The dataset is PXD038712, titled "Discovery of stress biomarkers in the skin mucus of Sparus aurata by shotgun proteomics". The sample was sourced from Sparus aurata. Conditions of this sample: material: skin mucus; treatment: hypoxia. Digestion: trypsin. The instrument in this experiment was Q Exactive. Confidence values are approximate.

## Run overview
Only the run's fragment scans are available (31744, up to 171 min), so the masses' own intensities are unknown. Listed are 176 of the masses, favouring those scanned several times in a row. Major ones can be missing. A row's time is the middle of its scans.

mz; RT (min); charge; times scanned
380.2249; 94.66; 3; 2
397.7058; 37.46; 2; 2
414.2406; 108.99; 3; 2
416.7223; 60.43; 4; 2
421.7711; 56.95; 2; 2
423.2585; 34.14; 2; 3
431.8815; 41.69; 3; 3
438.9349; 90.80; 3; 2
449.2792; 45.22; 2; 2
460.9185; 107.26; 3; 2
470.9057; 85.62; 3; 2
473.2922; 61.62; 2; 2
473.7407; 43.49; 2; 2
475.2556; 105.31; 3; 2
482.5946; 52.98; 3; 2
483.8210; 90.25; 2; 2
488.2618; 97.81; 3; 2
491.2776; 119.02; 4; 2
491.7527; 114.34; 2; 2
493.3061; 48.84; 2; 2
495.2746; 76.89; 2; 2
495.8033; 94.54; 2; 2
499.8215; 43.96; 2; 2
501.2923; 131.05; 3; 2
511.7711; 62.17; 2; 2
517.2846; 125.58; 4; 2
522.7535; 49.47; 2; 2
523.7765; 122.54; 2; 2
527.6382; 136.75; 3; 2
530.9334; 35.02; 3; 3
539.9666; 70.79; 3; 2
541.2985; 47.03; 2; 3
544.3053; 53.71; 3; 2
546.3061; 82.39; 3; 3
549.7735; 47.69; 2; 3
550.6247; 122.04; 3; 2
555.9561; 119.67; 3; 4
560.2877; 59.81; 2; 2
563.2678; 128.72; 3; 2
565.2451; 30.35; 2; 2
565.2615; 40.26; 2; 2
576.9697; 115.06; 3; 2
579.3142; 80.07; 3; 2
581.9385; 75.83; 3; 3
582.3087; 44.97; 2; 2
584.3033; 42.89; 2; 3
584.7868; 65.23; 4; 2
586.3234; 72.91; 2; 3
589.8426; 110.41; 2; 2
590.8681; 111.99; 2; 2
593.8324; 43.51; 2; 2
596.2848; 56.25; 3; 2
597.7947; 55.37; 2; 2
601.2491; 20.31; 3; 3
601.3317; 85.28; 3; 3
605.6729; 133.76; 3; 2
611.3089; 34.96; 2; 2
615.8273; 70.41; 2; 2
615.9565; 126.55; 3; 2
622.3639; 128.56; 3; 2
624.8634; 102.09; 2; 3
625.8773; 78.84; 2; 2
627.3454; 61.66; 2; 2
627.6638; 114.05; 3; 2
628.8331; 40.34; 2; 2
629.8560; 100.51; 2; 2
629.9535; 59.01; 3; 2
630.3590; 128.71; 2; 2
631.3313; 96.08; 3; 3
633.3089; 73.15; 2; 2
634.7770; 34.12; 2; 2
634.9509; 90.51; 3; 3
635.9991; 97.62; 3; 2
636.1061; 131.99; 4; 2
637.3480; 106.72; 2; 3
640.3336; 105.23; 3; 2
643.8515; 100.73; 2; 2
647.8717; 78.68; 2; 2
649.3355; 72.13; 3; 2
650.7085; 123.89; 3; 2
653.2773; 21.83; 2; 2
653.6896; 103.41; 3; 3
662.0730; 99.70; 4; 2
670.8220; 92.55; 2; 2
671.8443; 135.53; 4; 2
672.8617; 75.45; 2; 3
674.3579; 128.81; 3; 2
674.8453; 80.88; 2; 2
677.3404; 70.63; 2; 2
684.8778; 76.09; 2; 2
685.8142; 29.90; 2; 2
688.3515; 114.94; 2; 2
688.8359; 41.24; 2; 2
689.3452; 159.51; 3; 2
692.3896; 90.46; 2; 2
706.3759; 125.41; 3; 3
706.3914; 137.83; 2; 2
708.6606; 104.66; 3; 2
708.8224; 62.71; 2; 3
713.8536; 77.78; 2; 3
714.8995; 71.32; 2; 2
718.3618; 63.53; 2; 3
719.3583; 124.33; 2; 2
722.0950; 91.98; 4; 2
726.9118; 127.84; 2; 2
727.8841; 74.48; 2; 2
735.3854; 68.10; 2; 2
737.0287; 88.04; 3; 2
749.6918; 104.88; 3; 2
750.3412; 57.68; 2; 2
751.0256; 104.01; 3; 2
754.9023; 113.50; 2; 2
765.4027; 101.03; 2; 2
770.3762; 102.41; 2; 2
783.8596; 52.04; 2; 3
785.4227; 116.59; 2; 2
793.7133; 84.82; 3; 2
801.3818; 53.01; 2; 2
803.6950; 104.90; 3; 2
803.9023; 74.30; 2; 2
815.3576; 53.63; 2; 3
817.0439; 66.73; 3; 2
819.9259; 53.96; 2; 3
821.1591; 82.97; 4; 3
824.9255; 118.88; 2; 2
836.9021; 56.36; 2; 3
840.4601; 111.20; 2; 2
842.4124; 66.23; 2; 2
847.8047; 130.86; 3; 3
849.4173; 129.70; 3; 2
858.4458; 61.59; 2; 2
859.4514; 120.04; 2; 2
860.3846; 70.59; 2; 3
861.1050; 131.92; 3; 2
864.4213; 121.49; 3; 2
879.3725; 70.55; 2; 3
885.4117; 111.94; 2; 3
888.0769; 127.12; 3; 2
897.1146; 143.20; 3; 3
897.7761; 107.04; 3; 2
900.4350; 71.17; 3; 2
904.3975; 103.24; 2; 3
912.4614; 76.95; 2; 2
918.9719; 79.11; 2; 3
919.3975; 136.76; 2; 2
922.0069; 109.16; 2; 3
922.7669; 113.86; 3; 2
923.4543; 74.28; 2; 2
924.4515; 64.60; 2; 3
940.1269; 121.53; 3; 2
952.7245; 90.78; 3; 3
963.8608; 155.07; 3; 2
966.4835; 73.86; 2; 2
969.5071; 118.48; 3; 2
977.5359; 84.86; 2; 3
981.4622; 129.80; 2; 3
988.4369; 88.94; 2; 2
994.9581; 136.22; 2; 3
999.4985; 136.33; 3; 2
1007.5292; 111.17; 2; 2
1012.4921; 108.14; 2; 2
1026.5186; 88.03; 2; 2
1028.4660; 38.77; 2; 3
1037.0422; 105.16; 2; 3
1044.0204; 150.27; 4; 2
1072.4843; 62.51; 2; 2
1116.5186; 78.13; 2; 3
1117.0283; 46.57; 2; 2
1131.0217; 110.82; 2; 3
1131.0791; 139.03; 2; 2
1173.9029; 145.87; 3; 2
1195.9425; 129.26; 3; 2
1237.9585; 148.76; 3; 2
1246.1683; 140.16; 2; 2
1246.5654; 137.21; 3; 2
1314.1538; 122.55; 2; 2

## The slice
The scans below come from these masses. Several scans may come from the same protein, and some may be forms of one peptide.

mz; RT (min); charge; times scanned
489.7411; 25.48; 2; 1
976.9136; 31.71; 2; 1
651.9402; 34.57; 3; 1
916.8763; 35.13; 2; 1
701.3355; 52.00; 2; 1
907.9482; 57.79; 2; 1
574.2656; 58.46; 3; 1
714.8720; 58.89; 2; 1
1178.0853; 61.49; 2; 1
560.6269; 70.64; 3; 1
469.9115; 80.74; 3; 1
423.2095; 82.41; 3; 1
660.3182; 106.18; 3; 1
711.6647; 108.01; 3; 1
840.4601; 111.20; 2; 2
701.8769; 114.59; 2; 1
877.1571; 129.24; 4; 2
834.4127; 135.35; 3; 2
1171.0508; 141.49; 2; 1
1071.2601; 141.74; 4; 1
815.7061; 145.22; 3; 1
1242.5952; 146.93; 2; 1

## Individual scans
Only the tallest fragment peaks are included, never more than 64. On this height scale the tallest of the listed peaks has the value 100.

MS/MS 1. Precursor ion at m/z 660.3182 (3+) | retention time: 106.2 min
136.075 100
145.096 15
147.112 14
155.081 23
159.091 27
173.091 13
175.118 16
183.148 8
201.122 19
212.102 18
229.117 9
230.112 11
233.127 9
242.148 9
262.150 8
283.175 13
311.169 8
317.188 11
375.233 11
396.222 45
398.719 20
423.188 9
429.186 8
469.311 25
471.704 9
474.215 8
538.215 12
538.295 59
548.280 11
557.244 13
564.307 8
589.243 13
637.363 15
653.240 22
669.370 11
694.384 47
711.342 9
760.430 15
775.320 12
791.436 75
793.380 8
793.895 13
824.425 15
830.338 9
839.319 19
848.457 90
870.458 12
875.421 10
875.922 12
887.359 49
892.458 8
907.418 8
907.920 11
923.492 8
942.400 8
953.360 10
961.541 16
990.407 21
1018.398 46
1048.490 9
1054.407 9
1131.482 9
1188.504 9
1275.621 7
Interpreted peaks: 136.075 = imm. Y, 155.081 = int. GP, 175.118 = y1+, 201.122 = int. LS, 212.102 = int. GPG, 262.150 = y2+, 311.169 = int. GPGV, 375.233 = y3+, 396.222 = y7++, 429.186 = b4+, 538.295 = y4+, 557.244 = b5+, 637.363 = y5+, 694.384 = y6+, 791.436 = y7+, 830.338 = b8+, 848.457 = y8+, 887.359 = b9+, 961.541 = y9+, 990.407 = a10+, 1018.398 = b10+, 1131.482 = b11+, 1188.504 = b12+
Call: SGFHQSADGMLGPGVYLSR (0.99)

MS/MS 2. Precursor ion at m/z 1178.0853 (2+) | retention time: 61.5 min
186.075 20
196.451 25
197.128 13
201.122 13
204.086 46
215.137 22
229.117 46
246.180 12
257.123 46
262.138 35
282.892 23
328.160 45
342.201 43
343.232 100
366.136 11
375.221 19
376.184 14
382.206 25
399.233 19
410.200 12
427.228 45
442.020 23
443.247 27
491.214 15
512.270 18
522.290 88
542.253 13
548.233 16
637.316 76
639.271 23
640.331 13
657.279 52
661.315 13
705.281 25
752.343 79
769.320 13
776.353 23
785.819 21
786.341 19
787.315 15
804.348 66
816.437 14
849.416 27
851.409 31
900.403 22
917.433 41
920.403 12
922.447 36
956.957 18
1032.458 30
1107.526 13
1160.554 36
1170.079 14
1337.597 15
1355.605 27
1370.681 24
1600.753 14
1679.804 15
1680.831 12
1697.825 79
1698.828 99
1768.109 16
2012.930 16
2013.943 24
Interpreted peaks: 201.122 = a2+, 229.117 = b2+, 246.180 = y2+, 342.201 = b3+, 343.232 = y3+, 443.247 = b4+, 512.270 = b5-H2O+, 640.331 = b6-H2O+, 816.437 = y8+, 849.416 = y17++, 956.957 = y19++, 1370.681 = y14+, 1679.804 = y17-H2O+, 1697.825 = y17+, 1698.828 = y17+ isotope, 2012.930 = b20+, 2013.943 = y20+
Call: DLLTSQPTEGASTTHGSETVPVK (0.90)

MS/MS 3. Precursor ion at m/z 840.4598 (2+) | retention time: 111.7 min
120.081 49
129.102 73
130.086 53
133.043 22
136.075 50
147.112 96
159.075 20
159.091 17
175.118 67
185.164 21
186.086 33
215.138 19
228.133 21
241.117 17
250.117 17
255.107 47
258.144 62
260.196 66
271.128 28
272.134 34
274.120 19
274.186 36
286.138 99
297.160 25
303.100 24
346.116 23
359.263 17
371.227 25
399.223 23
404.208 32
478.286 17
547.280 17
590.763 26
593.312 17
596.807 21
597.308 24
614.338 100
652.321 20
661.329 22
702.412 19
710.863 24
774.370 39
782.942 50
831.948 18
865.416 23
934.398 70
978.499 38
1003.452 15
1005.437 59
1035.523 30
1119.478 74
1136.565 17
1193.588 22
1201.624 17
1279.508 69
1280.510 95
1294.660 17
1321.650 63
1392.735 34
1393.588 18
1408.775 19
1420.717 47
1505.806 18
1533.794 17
Interpreted peaks: 120.081 = imm. F, 129.102 = y1-H2O+, 130.086 = y1-NH3+, 147.112 = y1+, 255.107 = b2-NH3+, 260.196 = y2+, 272.134 = b2+, 359.263 = y3+, 652.321 = b12-H2O++, 661.329 = b12++, 702.412 = y7+, 710.863 = b13++, 782.942 = y14++, 831.948 = parent-NH3++, 865.416 = b7+, 978.499 = b8+, 1035.523 = b9+, 1136.565 = b10+, 1193.588 = b11+, 1321.650 = b12+, 1408.775 = y13+, 1420.717 = b13+, 1505.806 = a14+, 1533.794 = b14+
Call: DRPFTFTLGTGQVIK (0.99)
Likely interfering peptide: DGILC[Carbamidomethyl]NAC[Carbamidomethyl]C[Carbamidomethyl]PGWVR/2 at m/z 839.37, with 175.118 = y1+, 274.186 = y2+, 286.138 = b3+, 399.223 = b4+, 614.338 = y5+, 774.370 = y6+, 934.398 = y7+, 1005.437 = y8+, 1119.478 = y9+, 1279.508 = y10+

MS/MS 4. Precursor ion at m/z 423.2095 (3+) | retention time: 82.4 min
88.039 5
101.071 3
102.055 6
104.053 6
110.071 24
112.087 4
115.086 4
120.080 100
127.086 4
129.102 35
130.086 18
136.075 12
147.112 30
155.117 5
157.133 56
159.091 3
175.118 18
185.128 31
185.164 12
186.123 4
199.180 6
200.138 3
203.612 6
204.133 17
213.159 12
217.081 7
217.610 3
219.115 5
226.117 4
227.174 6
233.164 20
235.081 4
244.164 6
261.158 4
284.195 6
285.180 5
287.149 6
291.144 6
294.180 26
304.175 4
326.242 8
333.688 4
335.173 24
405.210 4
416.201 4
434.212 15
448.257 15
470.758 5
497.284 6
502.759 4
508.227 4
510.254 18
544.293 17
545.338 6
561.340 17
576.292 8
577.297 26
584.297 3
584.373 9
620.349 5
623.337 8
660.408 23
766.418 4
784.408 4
Interpreted peaks: 102.055 = imm. E, 104.053 = imm. M, 110.071 = imm. H, 120.080 = imm. F, 129.102 = y1-H2O+, 130.086 = y1-NH3+, 147.112 = y1+, 219.115 = a2+, 294.180 = y2+, 405.210 = y3-H2O+, 434.212 = b4-CH4SO+, 510.254 = y4+, 623.337 = y5+
Call: M[Oxidation]VNHFISEFK (0.90)

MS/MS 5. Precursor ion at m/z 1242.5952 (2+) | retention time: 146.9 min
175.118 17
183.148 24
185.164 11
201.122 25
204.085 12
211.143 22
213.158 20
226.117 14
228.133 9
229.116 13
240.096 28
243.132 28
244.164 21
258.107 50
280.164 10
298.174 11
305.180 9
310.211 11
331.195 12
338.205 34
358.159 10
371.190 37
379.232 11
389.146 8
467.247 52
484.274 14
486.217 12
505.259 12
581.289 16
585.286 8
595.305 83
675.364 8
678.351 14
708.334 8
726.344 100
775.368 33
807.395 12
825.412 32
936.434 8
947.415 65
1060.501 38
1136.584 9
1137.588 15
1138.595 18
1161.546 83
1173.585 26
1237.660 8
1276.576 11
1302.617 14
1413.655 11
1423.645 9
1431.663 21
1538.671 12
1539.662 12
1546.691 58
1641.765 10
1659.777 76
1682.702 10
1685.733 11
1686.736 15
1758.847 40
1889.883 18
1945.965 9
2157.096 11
Interpreted peaks: 185.164 = int. VI-CO, 201.122 = int. ID-CO, 213.158 = int. VI, 229.116 = int. ID, 240.096 = int. EQ-H2O, 243.132 = int. IE, 244.164 = y2+, 258.107 = int. EQ, 310.211 = a3+, 331.195 = y3+, 338.205 = b3+, 358.159 = int. IDE, 371.190 = int. IEQ, 389.146 = int. EQM, 467.247 = b4+, 484.274 = int. IIEQ, 581.289 = y5+, 595.305 = b5+, 708.334 = b6-H2O+, 726.344 = b6+, 775.368 = y7+, 807.395 = b7-H2O+, 825.412 = b7+, 936.434 = y17-H2O++, 947.415 = y9+, 1060.501 = y10+, 1173.585 = y11+, 1302.617 = y12+, 1413.655 = y13-H2O+, 1431.663 = y13+, 1546.691 = y14+, 1641.765 = y15-H2O+, 1659.777 = y15+, 1758.847 = y16+, 1889.883 = y17+
Call: [Gln->pyro-Glu]-QIIEQMVIDEELLGDGHSYSPK (0.90)

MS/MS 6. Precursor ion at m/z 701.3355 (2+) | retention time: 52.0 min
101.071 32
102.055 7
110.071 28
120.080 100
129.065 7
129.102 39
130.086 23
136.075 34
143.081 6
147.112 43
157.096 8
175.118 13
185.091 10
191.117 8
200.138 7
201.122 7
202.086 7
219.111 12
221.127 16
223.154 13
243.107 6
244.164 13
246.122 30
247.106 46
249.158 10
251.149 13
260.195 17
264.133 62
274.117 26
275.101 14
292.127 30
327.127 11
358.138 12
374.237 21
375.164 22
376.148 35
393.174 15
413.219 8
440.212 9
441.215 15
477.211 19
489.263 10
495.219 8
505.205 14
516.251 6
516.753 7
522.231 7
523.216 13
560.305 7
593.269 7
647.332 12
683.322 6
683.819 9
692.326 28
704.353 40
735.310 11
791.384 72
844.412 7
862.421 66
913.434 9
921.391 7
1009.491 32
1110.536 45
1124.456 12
Interpreted peaks: 101.071 = a1+, 120.080 = imm. F, 129.102 = y1-H2O+, 130.086 = y1-NH3+, 136.075 = imm. Y, 147.112 = y1+, 191.117 = int. FA-CO, 219.111 = int. FA, 260.195 = y2+, 264.133 = a2+, 274.117 = b2-H2O+, 275.101 = b2-NH3+, 292.127 = b2+, 374.237 = y3+, 375.164 = b3-H2O+, 376.148 = b3-NH3+, 393.174 = b3+, 489.263 = y4+, 522.231 = b4-H2O+, 523.216 = b4-NH3+, 560.305 = y5+, 593.269 = b5-H2O+, 647.332 = y6+, 692.326 = parent-H2O++, 704.353 = y7+, 791.384 = y8+, 844.412 = y9-H2O+, 862.421 = y9+, 1009.491 = y10+, 1110.536 = y11+, 1124.456 = b11-H2O+
Call: QYTFASGSADNIK (0.99)

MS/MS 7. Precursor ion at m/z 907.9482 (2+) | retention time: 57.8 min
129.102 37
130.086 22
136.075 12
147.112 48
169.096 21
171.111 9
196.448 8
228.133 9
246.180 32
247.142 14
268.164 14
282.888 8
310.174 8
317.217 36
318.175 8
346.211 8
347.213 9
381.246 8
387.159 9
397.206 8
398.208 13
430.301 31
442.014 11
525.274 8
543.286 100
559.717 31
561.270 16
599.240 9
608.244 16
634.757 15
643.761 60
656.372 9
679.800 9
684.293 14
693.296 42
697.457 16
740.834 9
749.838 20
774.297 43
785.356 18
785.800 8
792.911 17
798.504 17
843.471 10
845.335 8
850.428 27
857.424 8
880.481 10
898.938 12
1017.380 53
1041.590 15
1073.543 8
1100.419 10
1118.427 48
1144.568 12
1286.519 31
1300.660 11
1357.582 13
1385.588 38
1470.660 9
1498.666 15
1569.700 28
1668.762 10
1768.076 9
Interpreted peaks: 129.102 = y1-H2O+, 130.086 = y1-NH3+, 147.112 = y1+, 169.096 = int. PA, 171.111 = int. AV, 246.180 = y2+, 268.164 = int. PAV, 317.217 = y3+, 381.246 = int. PAVL, 387.159 = b3+, 430.301 = y4+, 559.717 = b12++, 599.240 = b13-H2O++, 608.244 = b13++, 634.757 = b14-H2O++, 643.761 = b14++, 684.293 = b15-H2O++, 693.296 = b15++, 697.457 = y7+, 740.834 = b16-H2O++, 749.838 = b16++, 774.297 = b8+, 785.356 = b17++, 792.911 = y17++, 798.504 = y8+, 845.335 = b9+, 850.428 = y18++, 898.938 = parent-H2O++, 1017.380 = b11+, 1041.590 = y11+, 1100.419 = b12-H2O+, 1118.427 = b12+, 1286.519 = b14+, 1357.582 = a15+, 1385.588 = b15+, 1498.666 = b16+, 1569.700 = b17+, 1668.762 = b18+
Call: DDRGSGADAGDTPAVLAVK (0.99)

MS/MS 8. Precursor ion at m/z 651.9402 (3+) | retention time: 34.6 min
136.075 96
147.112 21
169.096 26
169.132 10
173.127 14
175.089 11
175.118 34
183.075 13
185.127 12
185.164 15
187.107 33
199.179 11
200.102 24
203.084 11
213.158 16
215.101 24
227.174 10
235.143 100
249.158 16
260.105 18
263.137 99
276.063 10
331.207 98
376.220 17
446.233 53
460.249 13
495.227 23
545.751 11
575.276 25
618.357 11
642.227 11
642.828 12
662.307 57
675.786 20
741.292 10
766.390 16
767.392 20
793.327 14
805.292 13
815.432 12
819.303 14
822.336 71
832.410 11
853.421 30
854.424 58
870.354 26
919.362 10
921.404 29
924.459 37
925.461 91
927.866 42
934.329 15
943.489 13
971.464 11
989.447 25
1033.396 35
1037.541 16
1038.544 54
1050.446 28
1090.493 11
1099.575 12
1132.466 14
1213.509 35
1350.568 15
Interpreted peaks: 136.075 = imm. Y, 175.118 = y1+, 187.107 = a2+, 215.101 = b2+, 260.105 = int. VC[Carbamidomethyl], 276.063 = int. DC[Carbamidomethyl], 331.207 = y3+, 446.233 = y4+, 575.276 = y5+, 662.307 = y6+, 675.786 = y11++, 741.292 = b6+, 822.336 = y7+, 870.354 = y14++, 919.362 = y15-NH3++, 921.404 = y8+, 927.866 = y15++, 1033.396 = b8+, 1050.446 = y9+, 1132.466 = b9+, 1213.509 = y10+, 1350.568 = y11+
Call: VDC[Carbamidomethyl]TQHYEVC[Carbamidomethyl]SEN[Deamidated]GVR (0.99)

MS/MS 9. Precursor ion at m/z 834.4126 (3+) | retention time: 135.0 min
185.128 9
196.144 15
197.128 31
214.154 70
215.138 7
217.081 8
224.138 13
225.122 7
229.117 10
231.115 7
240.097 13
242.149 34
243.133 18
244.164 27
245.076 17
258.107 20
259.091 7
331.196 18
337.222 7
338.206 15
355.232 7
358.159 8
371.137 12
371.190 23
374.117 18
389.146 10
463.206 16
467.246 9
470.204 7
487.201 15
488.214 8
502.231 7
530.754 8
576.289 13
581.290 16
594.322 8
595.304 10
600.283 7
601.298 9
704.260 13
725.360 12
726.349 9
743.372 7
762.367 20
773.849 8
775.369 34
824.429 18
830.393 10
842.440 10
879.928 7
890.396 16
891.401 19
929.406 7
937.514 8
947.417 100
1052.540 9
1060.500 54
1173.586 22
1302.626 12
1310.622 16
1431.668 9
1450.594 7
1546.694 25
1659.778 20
Relative to scan 5, the neutral mass is about 17.04 Da heavier. Shared peaks include that scan's y7+, y9+, y10+, y11+, y12+, y13+, y14+ and y15+. Moved by the same mass: that scan's b6+ to 743.372, b7+ to 842.440.
Interpreted peaks: 214.154 = a2+, 215.138 = int. IE-CO, 217.081 = int. DE-CO, 224.138 = b2-H2O+, 225.122 = b2-NH3+, 229.117 = int. ID, 231.115 = int. MV, 240.097 = int. EQ-H2O, 242.149 = b2+, 243.133 = int. IE, 244.164 = y2+, 245.076 = int. DE, 258.107 = int. EQ, 259.091 = int. EE, 331.196 = y3+, 337.222 = b3-H2O+, 338.206 = b3-NH3+, 355.232 = b3+, 358.159 = int. IDE, 371.137 = int. EQM-H2O, 371.190 = int. IEQ, 374.117 = int. DEE, 389.146 = int. EQM, 467.246 = b4-NH3+, 487.201 = int. IDEE, 488.214 = int. EQMV, 502.231 = int. IEQM, 530.754 = y10++, 581.290 = y5+, 594.322 = b5-H2O+, 595.304 = b5-NH3+, 725.360 = b6-H2O+, 726.349 = b6-NH3+, 743.372 = b6+, 773.849 = y14++, 775.369 = y7+, 824.429 = b7-H2O+, 830.393 = y15++, 842.440 = b7+, 879.928 = y16++, 890.396 = y8+, 929.406 = y9-H2O+, 937.514 = b8-H2O+, 947.417 = y9+, 1052.540 = b9-H2O+, 1060.500 = y10+, 1173.586 = y11+, 1302.626 = y12+, 1310.622 = b11-H2O+, 1431.668 = y13+, 1546.694 = y14+, 1659.778 = y15+
Call: QIIEQMVIDEELLGDGHSYSPK (0.99)

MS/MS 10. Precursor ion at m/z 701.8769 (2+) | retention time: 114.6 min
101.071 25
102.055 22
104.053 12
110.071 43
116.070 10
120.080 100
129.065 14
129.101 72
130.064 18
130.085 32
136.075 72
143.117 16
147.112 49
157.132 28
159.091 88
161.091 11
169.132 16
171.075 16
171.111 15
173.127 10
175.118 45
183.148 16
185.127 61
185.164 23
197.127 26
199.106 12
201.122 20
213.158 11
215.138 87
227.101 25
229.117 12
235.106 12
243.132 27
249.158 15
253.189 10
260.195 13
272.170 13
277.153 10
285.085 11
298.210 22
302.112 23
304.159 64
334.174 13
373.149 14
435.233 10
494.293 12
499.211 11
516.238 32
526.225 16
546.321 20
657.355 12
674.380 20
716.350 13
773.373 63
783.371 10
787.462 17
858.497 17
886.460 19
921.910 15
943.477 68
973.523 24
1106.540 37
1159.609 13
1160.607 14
Interpreted peaks: 101.071 = imm. Q, 102.055 = a1+, 129.101 = y1-H2O+, 130.085 = y1-NH3+, 147.112 = y1+, 159.091 = imm. W, 215.138 = a2+, 243.132 = b2+, 260.195 = y2+, 373.149 = int. WDA, 526.225 = b4-H2O+, 546.321 = y6+, 657.355 = y7-NH3+, 674.380 = y7+, 787.462 = y8+, 858.497 = y9+, 973.523 = y10+, 1159.609 = y11+, 1160.607 = y11+ isotope
Call: EIWDAIQSGAALK as its M+1 isotope (0.99)

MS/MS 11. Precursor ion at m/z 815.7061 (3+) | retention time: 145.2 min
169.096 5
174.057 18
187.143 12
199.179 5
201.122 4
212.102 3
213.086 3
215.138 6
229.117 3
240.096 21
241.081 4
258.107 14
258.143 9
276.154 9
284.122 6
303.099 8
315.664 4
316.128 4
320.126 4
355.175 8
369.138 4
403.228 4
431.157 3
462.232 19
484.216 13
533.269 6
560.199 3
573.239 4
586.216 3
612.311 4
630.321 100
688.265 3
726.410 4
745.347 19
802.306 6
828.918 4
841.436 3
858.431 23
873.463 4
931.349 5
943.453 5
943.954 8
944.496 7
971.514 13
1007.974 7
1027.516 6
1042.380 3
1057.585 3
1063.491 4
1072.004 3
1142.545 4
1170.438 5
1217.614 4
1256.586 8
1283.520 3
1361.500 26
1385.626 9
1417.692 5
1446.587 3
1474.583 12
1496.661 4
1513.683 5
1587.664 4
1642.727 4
Interpreted peaks: nothing assigned
Call: unassigned

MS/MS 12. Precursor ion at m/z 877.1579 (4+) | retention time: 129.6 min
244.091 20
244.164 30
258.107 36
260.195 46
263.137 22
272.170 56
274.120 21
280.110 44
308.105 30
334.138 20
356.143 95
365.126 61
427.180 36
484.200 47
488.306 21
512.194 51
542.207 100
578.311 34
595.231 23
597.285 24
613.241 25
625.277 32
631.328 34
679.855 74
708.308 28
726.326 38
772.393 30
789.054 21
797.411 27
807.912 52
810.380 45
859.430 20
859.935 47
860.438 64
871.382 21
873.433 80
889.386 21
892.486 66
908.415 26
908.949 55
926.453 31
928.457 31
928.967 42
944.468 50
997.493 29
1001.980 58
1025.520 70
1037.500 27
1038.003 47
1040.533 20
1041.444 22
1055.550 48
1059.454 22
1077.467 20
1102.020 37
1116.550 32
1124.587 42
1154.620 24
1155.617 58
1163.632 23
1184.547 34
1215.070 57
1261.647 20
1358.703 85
Interpreted peaks: 258.107 = int. ADA, 260.195 = y2+, 274.120 = int. AAM, 280.110 = a2+, 308.105 = b2+, 356.143 = int. PEE, 365.126 = b3+, 427.180 = int. PEEA, 484.200 = a4+, 488.306 = y4+, 512.194 = b4+, 542.207 = int. PEEAD, 597.285 = a5+, 613.241 = int. PEEADA, 625.277 = b5+, 631.328 = y11++, 679.855 = y12++, 708.308 = b6-H2O+, 726.326 = b6+, 772.393 = y14++, 797.411 = y7+, 807.912 = y15++, 810.380 = y23+++, 871.382 = b7-H2O+, 873.433 = y16++, 889.386 = b7+, 908.949 = y17++, 926.453 = y8+, 944.468 = y18++, 1001.980 = y19++, 1025.520 = y9+, 1037.500 = y20++, 1038.003 = y20++ isotope, 1059.454 = b9-H2O+, 1077.467 = b9+, 1102.020 = y21++, 1124.587 = y10+, 1215.070 = y23++, 1261.647 = y11+, 1358.703 = y12+
Call: C[Carbamidomethyl]FGFITYSTPEEADAAMAANPHVVEGHDVELK (0.99)

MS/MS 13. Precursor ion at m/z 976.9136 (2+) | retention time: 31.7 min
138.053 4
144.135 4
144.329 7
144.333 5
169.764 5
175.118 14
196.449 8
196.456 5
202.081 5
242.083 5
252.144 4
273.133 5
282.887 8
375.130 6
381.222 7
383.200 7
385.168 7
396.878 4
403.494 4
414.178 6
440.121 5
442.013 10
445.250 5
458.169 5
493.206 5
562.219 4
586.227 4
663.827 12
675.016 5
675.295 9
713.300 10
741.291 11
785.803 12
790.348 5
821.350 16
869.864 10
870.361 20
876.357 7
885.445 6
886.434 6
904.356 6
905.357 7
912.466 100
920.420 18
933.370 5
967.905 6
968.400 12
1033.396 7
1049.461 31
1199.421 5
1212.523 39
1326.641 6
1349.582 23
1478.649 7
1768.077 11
Compared with scan 8, this peptide measures about 0.99 Da lighter. The peaks in common include scan 8's b6+, b8+ and y1+. Moved by the same mass: scan 8's y4+ to 445.250, y7+ to 821.350, y8+ to 920.420, y9+ to 1049.461, y10+ to 1212.523.
Interpreted peaks: 175.118 = y1+, 375.130 = b3+, 445.250 = y4+, 458.169 = b4-H2O+, 586.227 = b5-H2O+, 675.295 = y11++, 713.300 = a6+, 741.291 = b6+, 821.350 = y7+, 869.864 = y14++, 870.361 = y14++ isotope, 876.357 = a7+, 904.356 = b7+, 905.357 = b7+ isotope, 920.420 = y8+, 967.905 = parent-H2O++, 968.400 = parent-NH3++, 1033.396 = b8+, 1049.461 = y9+, 1212.523 = y10+, 1349.582 = y11+
Call: VDC[Carbamidomethyl]TQHYEVC[Carbamidomethyl]SENGVR (0.99)

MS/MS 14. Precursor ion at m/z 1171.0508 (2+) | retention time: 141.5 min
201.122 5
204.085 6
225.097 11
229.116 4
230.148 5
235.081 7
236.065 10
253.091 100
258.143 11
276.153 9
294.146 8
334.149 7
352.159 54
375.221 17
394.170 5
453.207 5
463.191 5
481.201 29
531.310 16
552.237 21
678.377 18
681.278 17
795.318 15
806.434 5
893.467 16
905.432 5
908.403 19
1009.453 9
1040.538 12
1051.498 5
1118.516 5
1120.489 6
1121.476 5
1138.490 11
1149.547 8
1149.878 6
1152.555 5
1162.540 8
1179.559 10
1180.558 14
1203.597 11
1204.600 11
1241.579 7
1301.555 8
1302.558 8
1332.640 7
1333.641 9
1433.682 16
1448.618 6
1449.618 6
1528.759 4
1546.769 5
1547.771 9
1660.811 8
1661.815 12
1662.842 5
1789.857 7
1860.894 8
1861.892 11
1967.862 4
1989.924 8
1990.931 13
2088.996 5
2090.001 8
Interpreted peaks: 201.122 = int. VE-CO, 225.097 = a2+, 229.116 = int. VE, 235.081 = b2-H2O+, 253.091 = b2+, 258.143 = y2-H2O+, 276.153 = y2+, 334.149 = b3-H2O+, 352.159 = b3+, 375.221 = y3+, 453.207 = a4+, 463.191 = b4-H2O+, 481.201 = b4+, 531.310 = y5+, 552.237 = b5+, 678.377 = y6+, 681.278 = b6+, 795.318 = b7+, 806.434 = y7+, 893.467 = y8+, 908.403 = b8+, 1009.453 = b9+, 1040.538 = y9+, 1120.489 = b10-H2O+, 1121.476 = b10-NH3+, 1138.490 = b10+, 1162.540 = parent-NH3++, 1203.597 = y10+, 1204.600 = y10+ isotope, 1301.555 = b11+, 1302.558 = b11+ isotope, 1332.640 = y11+, 1333.641 = y11+ isotope, 1433.682 = y12+, 1448.618 = b12+, 1449.618 = b12+ isotope, 1528.759 = y13-H2O+, 1546.769 = y13+, 1660.811 = y14+, 1661.815 = y14+ isotope, 1789.857 = y15+, 1860.894 = y16+, 1861.892 = y16+ isotope, 1989.924 = y17+, 1990.931 = y17+ isotope, 2088.996 = y18+, 2090.001 = y18+ isotope
Call: DHVEAENLTEYFSQFGVVEK (0.99)

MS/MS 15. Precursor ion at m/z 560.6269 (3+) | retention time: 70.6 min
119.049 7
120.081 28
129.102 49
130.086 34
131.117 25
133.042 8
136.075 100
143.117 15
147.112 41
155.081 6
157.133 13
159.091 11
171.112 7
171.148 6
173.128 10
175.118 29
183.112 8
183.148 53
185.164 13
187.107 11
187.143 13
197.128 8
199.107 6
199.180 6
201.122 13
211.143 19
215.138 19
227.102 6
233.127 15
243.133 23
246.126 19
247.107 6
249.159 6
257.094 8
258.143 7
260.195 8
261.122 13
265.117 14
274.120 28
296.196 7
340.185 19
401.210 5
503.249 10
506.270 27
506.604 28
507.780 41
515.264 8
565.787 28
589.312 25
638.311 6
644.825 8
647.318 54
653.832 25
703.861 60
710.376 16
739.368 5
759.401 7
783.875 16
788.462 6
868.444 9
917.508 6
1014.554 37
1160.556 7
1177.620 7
Interpreted peaks: 129.102 = y1-H2O+, 130.086 = y1-NH3+, 136.075 = imm. Y, 147.112 = y1+, 233.127 = a2+, 260.195 = y2+, 261.122 = b2+, 340.185 = int. PIE, 503.249 = b4+, 506.270 = y13+++, 506.604 = y13+++ isotope, 507.780 = y9++, 589.312 = y10++, 644.825 = y11-H2O++, 653.832 = y11++, 710.376 = y12++, 788.462 = y7+, 917.508 = y8+, 1014.554 = y9+, 1177.620 = y10+
Call: YPIEYPESDRAVLK (0.99)

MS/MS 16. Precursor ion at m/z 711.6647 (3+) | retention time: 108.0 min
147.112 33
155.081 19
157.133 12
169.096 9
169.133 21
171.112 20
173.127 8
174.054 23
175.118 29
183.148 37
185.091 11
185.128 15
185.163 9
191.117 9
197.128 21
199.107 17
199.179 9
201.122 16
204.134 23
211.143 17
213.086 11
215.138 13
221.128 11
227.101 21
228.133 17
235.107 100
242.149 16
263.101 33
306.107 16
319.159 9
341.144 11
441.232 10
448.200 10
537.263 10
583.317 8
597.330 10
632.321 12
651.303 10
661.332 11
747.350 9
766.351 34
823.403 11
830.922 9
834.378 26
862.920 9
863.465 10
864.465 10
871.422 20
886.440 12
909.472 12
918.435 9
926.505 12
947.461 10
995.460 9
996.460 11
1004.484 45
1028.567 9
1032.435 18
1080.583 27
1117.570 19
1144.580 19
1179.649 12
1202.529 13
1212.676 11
Interpreted peaks: 147.112 = y1+, 204.134 = y2+, 235.107 = a2+, 263.101 = b2+, 441.232 = int. EPIT, 537.263 = y5+, 651.303 = y12++, 766.351 = y14++, 862.920 = y16-NH3++, 871.422 = y16++, 1032.435 = y9+, 1202.529 = y11+
Call: DFEPITEVGIHQDDFGEGK (0.99)

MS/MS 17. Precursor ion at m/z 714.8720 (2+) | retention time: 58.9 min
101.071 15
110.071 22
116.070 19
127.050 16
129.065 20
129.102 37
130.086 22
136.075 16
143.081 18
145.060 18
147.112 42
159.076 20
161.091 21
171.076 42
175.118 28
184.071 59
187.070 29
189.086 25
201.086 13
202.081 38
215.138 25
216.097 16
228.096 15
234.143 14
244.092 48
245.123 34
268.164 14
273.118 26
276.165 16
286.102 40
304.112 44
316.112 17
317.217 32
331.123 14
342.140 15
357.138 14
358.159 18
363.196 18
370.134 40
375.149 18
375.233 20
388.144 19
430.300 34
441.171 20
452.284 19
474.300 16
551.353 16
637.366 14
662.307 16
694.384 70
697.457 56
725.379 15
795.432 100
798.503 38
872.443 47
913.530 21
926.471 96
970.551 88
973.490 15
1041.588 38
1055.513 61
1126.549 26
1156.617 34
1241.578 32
Compared with scan 7, the neutral mass is about 386.15 Da lighter. The peaks in common include that scan's y1+, y3+, y4+, y7+, y8+ and y11+. Moved by the same mass: that scan's b8+ to 388.144 (b5+ here).
Interpreted peaks: 127.050 = b2-H2O+, 129.102 = y1-H2O+, 130.086 = y1-NH3+, 145.060 = b2+, 147.112 = y1+, 184.071 = b3-H2O+, 202.081 = b3+, 216.097 = int. SGA, 244.092 = int. GAD, 245.123 = a4+, 268.164 = int. PAV, 273.118 = b4+, 317.217 = y3+, 331.123 = int. SGAD, 370.134 = b5-H2O+, 388.144 = b5+, 430.300 = y4+, 441.171 = b6-H2O+, 452.284 = int. PAVLA, 551.353 = int. PAVLAV, 697.457 = y7+, 798.503 = y8+, 913.530 = y9+, 970.551 = y10+, 1041.588 = y11+, 1156.617 = y12+
Call: GSGADAGDTPAVLAVK (0.99)
Likely interfering peptide: STDAEMTGYVVTR/2 at m/z 715.33, with 175.118 = y1+, 189.086 = b2+, 276.165 = y2+, 304.112 = b3+, 375.149 = b4+, 375.233 = y3+, 474.300 = y4+, 637.366 = y5+, 694.384 = y6+, 795.432 = y7+, 926.471 = y8+, 1055.513 = y9+, 1126.549 = y10+, 1241.578 = y11+

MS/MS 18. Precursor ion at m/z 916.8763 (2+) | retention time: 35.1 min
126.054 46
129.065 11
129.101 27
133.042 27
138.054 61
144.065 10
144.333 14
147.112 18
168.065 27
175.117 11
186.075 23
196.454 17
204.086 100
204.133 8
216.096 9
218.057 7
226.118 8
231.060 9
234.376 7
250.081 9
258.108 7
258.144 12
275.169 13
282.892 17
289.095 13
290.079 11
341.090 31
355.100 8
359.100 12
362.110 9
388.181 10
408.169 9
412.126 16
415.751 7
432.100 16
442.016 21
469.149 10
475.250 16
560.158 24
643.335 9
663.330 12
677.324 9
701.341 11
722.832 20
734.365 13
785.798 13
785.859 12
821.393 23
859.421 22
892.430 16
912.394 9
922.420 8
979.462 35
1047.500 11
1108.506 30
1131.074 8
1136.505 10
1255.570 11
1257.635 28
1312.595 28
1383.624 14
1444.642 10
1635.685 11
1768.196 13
Interpreted peaks: 129.101 = y1-H2O+, 133.042 = imm. C(cam), 147.112 = y1+, 258.144 = y2-NH3+, 275.169 = y2+, 289.095 = int. C[Carbamidomethyl]AG, 290.079 = b2+, 432.100 = b3-H2O+, 475.250 = y4+, 560.158 = b5-H2O+, 663.330 = y6+, 734.365 = y7+, 821.393 = y8+, 892.430 = y9+, 979.462 = y10+, 1108.506 = y11+, 1255.570 = y12+, 1312.595 = y13+, 1383.624 = y14+
Call: EC[Carbamidomethyl]C[Carbamidomethyl]AGFESASASTAEQK (0.99)

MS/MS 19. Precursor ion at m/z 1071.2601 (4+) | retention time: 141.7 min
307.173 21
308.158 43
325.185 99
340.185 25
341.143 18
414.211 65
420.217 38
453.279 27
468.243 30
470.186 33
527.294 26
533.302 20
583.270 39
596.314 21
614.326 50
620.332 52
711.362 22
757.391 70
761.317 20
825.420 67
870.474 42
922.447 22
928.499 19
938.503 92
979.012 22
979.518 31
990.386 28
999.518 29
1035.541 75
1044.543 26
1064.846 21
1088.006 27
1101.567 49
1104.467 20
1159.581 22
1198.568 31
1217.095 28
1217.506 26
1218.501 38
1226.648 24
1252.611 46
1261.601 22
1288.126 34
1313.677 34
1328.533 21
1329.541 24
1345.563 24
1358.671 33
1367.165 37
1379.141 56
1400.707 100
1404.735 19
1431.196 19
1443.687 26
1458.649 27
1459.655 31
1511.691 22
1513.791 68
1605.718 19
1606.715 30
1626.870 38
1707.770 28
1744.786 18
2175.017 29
Interpreted peaks: 325.185 = int. PNI, 414.211 = b3+, 420.217 = y4+, 527.294 = b4+, 533.302 = y5+, 596.314 = b5-H2O+, 614.326 = b5+, 620.332 = y6+, 757.391 = y7+, 825.420 = b7+, 870.474 = y8+, 928.499 = y17++, 938.503 = b8+, 979.012 = y18++, 979.518 = y18++ isotope, 999.518 = y9+, 1035.541 = y19-H2O++, 1044.543 = y19++, 1101.567 = b9+, 1159.581 = y21++, 1217.095 = y22++, 1226.648 = y11+, 1252.611 = y23++, 1261.601 = b10+, 1288.126 = y24++, 1313.677 = y12+, 1367.165 = y26++, 1400.707 = y13+, 1431.196 = y28++, 1513.791 = y14+, 1606.715 = b14+, 1626.870 = y15+, 1707.770 = b15+
Call: IHYISPNIYC[Carbamidomethyl]C[Carbamidomethyl]GAGTAADTEMTTQIISSNLELHSLSTGR (0.99)

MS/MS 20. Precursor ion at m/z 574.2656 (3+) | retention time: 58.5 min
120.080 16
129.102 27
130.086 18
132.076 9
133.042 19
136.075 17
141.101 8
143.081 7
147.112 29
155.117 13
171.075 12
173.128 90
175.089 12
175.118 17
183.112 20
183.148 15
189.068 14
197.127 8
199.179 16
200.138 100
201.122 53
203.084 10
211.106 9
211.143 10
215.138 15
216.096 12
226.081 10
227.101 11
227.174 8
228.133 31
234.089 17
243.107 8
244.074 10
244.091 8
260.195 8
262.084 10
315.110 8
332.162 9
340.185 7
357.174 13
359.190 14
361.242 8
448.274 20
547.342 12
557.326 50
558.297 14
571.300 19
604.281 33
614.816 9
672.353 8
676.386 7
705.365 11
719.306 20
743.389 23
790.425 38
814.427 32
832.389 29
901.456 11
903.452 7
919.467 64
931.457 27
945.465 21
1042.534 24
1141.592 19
Interpreted peaks: 133.042 = a1+, 136.075 = imm. Y, 175.118 = y1+, 234.089 = a2+, 244.074 = b2-H2O+, 262.084 = b2+, 315.110 = b3-H2O+, 571.300 = y9++, 604.281 = y4+, 614.816 = y10++, 719.306 = y5+, 832.389 = y6+, 931.457 = y7+, 1141.592 = y9+
Call: C[Carbamidomethyl]TAC[Carbamidomethyl]SPIVLDHYER (0.99)

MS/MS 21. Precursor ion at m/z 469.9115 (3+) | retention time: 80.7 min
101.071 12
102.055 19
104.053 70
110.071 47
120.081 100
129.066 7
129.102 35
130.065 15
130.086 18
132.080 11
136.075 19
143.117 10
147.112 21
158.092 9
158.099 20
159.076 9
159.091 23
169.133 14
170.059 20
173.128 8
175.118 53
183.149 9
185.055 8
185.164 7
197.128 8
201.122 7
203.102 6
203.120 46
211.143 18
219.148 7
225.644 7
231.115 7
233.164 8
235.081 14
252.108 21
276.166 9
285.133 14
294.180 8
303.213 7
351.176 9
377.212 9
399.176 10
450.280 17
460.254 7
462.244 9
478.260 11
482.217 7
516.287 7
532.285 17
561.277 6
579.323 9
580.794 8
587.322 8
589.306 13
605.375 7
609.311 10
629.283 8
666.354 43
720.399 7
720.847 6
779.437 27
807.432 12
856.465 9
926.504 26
Interpreted peaks: 102.055 = imm. E, 104.053 = imm. M, 110.071 = imm. H, 120.081 = imm. F, 158.092 = y1-NH3+, 173.128 = int. IS-CO, 175.118 = y1+, 201.122 = int. IS, 203.120 = a2+, 225.644 = y3++, 231.115 = b2+, 252.108 = int. NH, 285.133 = int. HF, 303.213 = y2+, 351.176 = int. VNH, 399.176 = int. NHF, 450.280 = y3+, 482.217 = b4+, 532.285 = y8++, 579.323 = y4+, 580.794 = y9-NH3++, 589.306 = y9++, 629.283 = b5+, 666.354 = y5+, 779.437 = y6+, 926.504 = y7+
Call: MVNHFISEFKR (0.99)

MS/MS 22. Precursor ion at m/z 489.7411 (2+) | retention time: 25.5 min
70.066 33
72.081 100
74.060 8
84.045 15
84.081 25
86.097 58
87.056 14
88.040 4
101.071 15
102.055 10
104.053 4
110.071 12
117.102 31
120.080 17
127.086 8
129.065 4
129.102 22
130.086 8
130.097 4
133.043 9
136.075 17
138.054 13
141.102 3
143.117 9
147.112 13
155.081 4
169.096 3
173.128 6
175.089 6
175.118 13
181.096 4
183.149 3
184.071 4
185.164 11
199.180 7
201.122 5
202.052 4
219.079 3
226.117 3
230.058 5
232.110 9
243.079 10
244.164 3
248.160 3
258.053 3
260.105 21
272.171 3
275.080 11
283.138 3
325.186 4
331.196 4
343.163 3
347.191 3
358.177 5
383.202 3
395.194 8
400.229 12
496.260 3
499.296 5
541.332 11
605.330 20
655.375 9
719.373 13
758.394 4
Interpreted peaks: 70.066 = imm. P, 72.081 = imm. V, 74.060 = imm. T, 84.081 = imm. K-NH3, 86.097 = imm. L/I, 87.056 = imm. N, 104.053 = imm. M, 129.102 = y1-H2O+, 130.086 = y1-NH3+, 133.043 = imm. C(cam), 147.112 = y1+, 232.110 = a2+, 248.160 = y2+, 260.105 = b2+, 275.080 = int. C[Carbamidomethyl]N, 325.186 = int. NPI, 331.196 = y3-CH4SO+, 358.177 = int. PIM[Oxidation], 395.194 = y3+, 541.332 = y5-CH4SO+, 605.330 = y5+, 655.375 = y6-CH4SO+, 719.373 = y6+
Call: VC[Carbamidomethyl]NPIM[Oxidation]TK (0.99)

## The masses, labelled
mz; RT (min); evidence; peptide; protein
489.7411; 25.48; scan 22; VC[Carbamidomethyl]NPIM[Oxidation]TK; a variant or close relative of HSPA8
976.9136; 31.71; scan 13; VDC[Carbamidomethyl]TQHYEVC[Carbamidomethyl]SENGVR; TXNDC5
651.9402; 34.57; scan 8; VDC[Carbamidomethyl]TQHYEVC[Carbamidomethyl]SEN[Deamidated]GVR; TXNDC5
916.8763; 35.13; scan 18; EC[Carbamidomethyl]C[Carbamidomethyl]AGFESASASTAEQK; HEATR3
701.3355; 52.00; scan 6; QYTFASGSADNIK; PLRG1
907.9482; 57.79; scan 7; DDRGSGADAGDTPAVLAVK; ALAD
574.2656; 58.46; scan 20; C[Carbamidomethyl]TAC[Carbamidomethyl]SPIVLDHYER; ATG7
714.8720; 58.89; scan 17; GSGADAGDTPAVLAVK; ALAD
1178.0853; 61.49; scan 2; DLLTSQPTEGASTTHGSETVPVK; SMNDC1
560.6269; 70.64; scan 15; YPIEYPESDRAVLK; PARP catalytic domain-containing protein (A0A671XHZ7)
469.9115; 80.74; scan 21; MVNHFISEFKR; a variant or close relative of HSPA8
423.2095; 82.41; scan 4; M[Oxidation]VNHFISEFK; a variant or close relative of HSPA8
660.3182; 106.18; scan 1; SGFHQSADGMLGPGVYLSR; PARP catalytic domain-containing protein (A0A671XHZ7)
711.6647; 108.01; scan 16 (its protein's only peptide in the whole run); DFEPITEVGIHQDDFGEGK; ELP1 (rests on one peptide)
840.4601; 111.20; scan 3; DRPFTFTLGTGQVIK; FKBP2
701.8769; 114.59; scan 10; EIWDAIQSGAALK as its M+1 isotope; ATG7
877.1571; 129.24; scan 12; C[Carbamidomethyl]FGFITYSTPEEADAAMAANPHVVEGHDVELK; RRM domain-containing protein (A0A671Y6Y4)
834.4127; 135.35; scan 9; QIIEQMVIDEELLGDGHSYSPK; Proteasome subunit beta type-4 (A0A024CHG3)
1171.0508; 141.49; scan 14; DHVEAENLTEYFSQFGVVEK; RRM domain-containing protein (A0A671Y6Y4)
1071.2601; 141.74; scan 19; IHYISPNIYC[Carbamidomethyl]C[Carbamidomethyl]GAGTAADTEMTTQIISSNLELHSLSTGR; PSMB7
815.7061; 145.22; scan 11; no label; -
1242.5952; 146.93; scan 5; [Gln->pyro-Glu]-QIIEQMVIDEELLGDGHSYSPK; Proteasome subunit beta type-4 (A0A024CHG3)

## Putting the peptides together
- Scans 1 and 15: 2 peptides of PARP catalytic domain-containing protein (A0A671XHZ7). These scans cover residues 47-65 and 73-86 of its 168 residues.
- Scans 4, 21 and 22: 3 peptides of Heat shock protein 8 (HSPA8, A0A671U983) or of its close relatives.
- Scans 7 and 17: 2 peptides of Delta-aminolevulinic acid dehydratase (ALAD, A0A671XVW2). These scans cover residues 105-123 of its 346 residues.
- Scans 10 and 20: 2 peptides of Ubiquitin-like modifier-activating enzyme ATG7 (ATG7, A0A671W3V5). These scans cover residues 115-127 and 663-676 of its 720 residues.
- Scans 12 and 14: 2 peptides of RRM domain-containing protein (A0A671Y6Y4). These scans cover residues 48-79 and 106-125 of its 244 residues.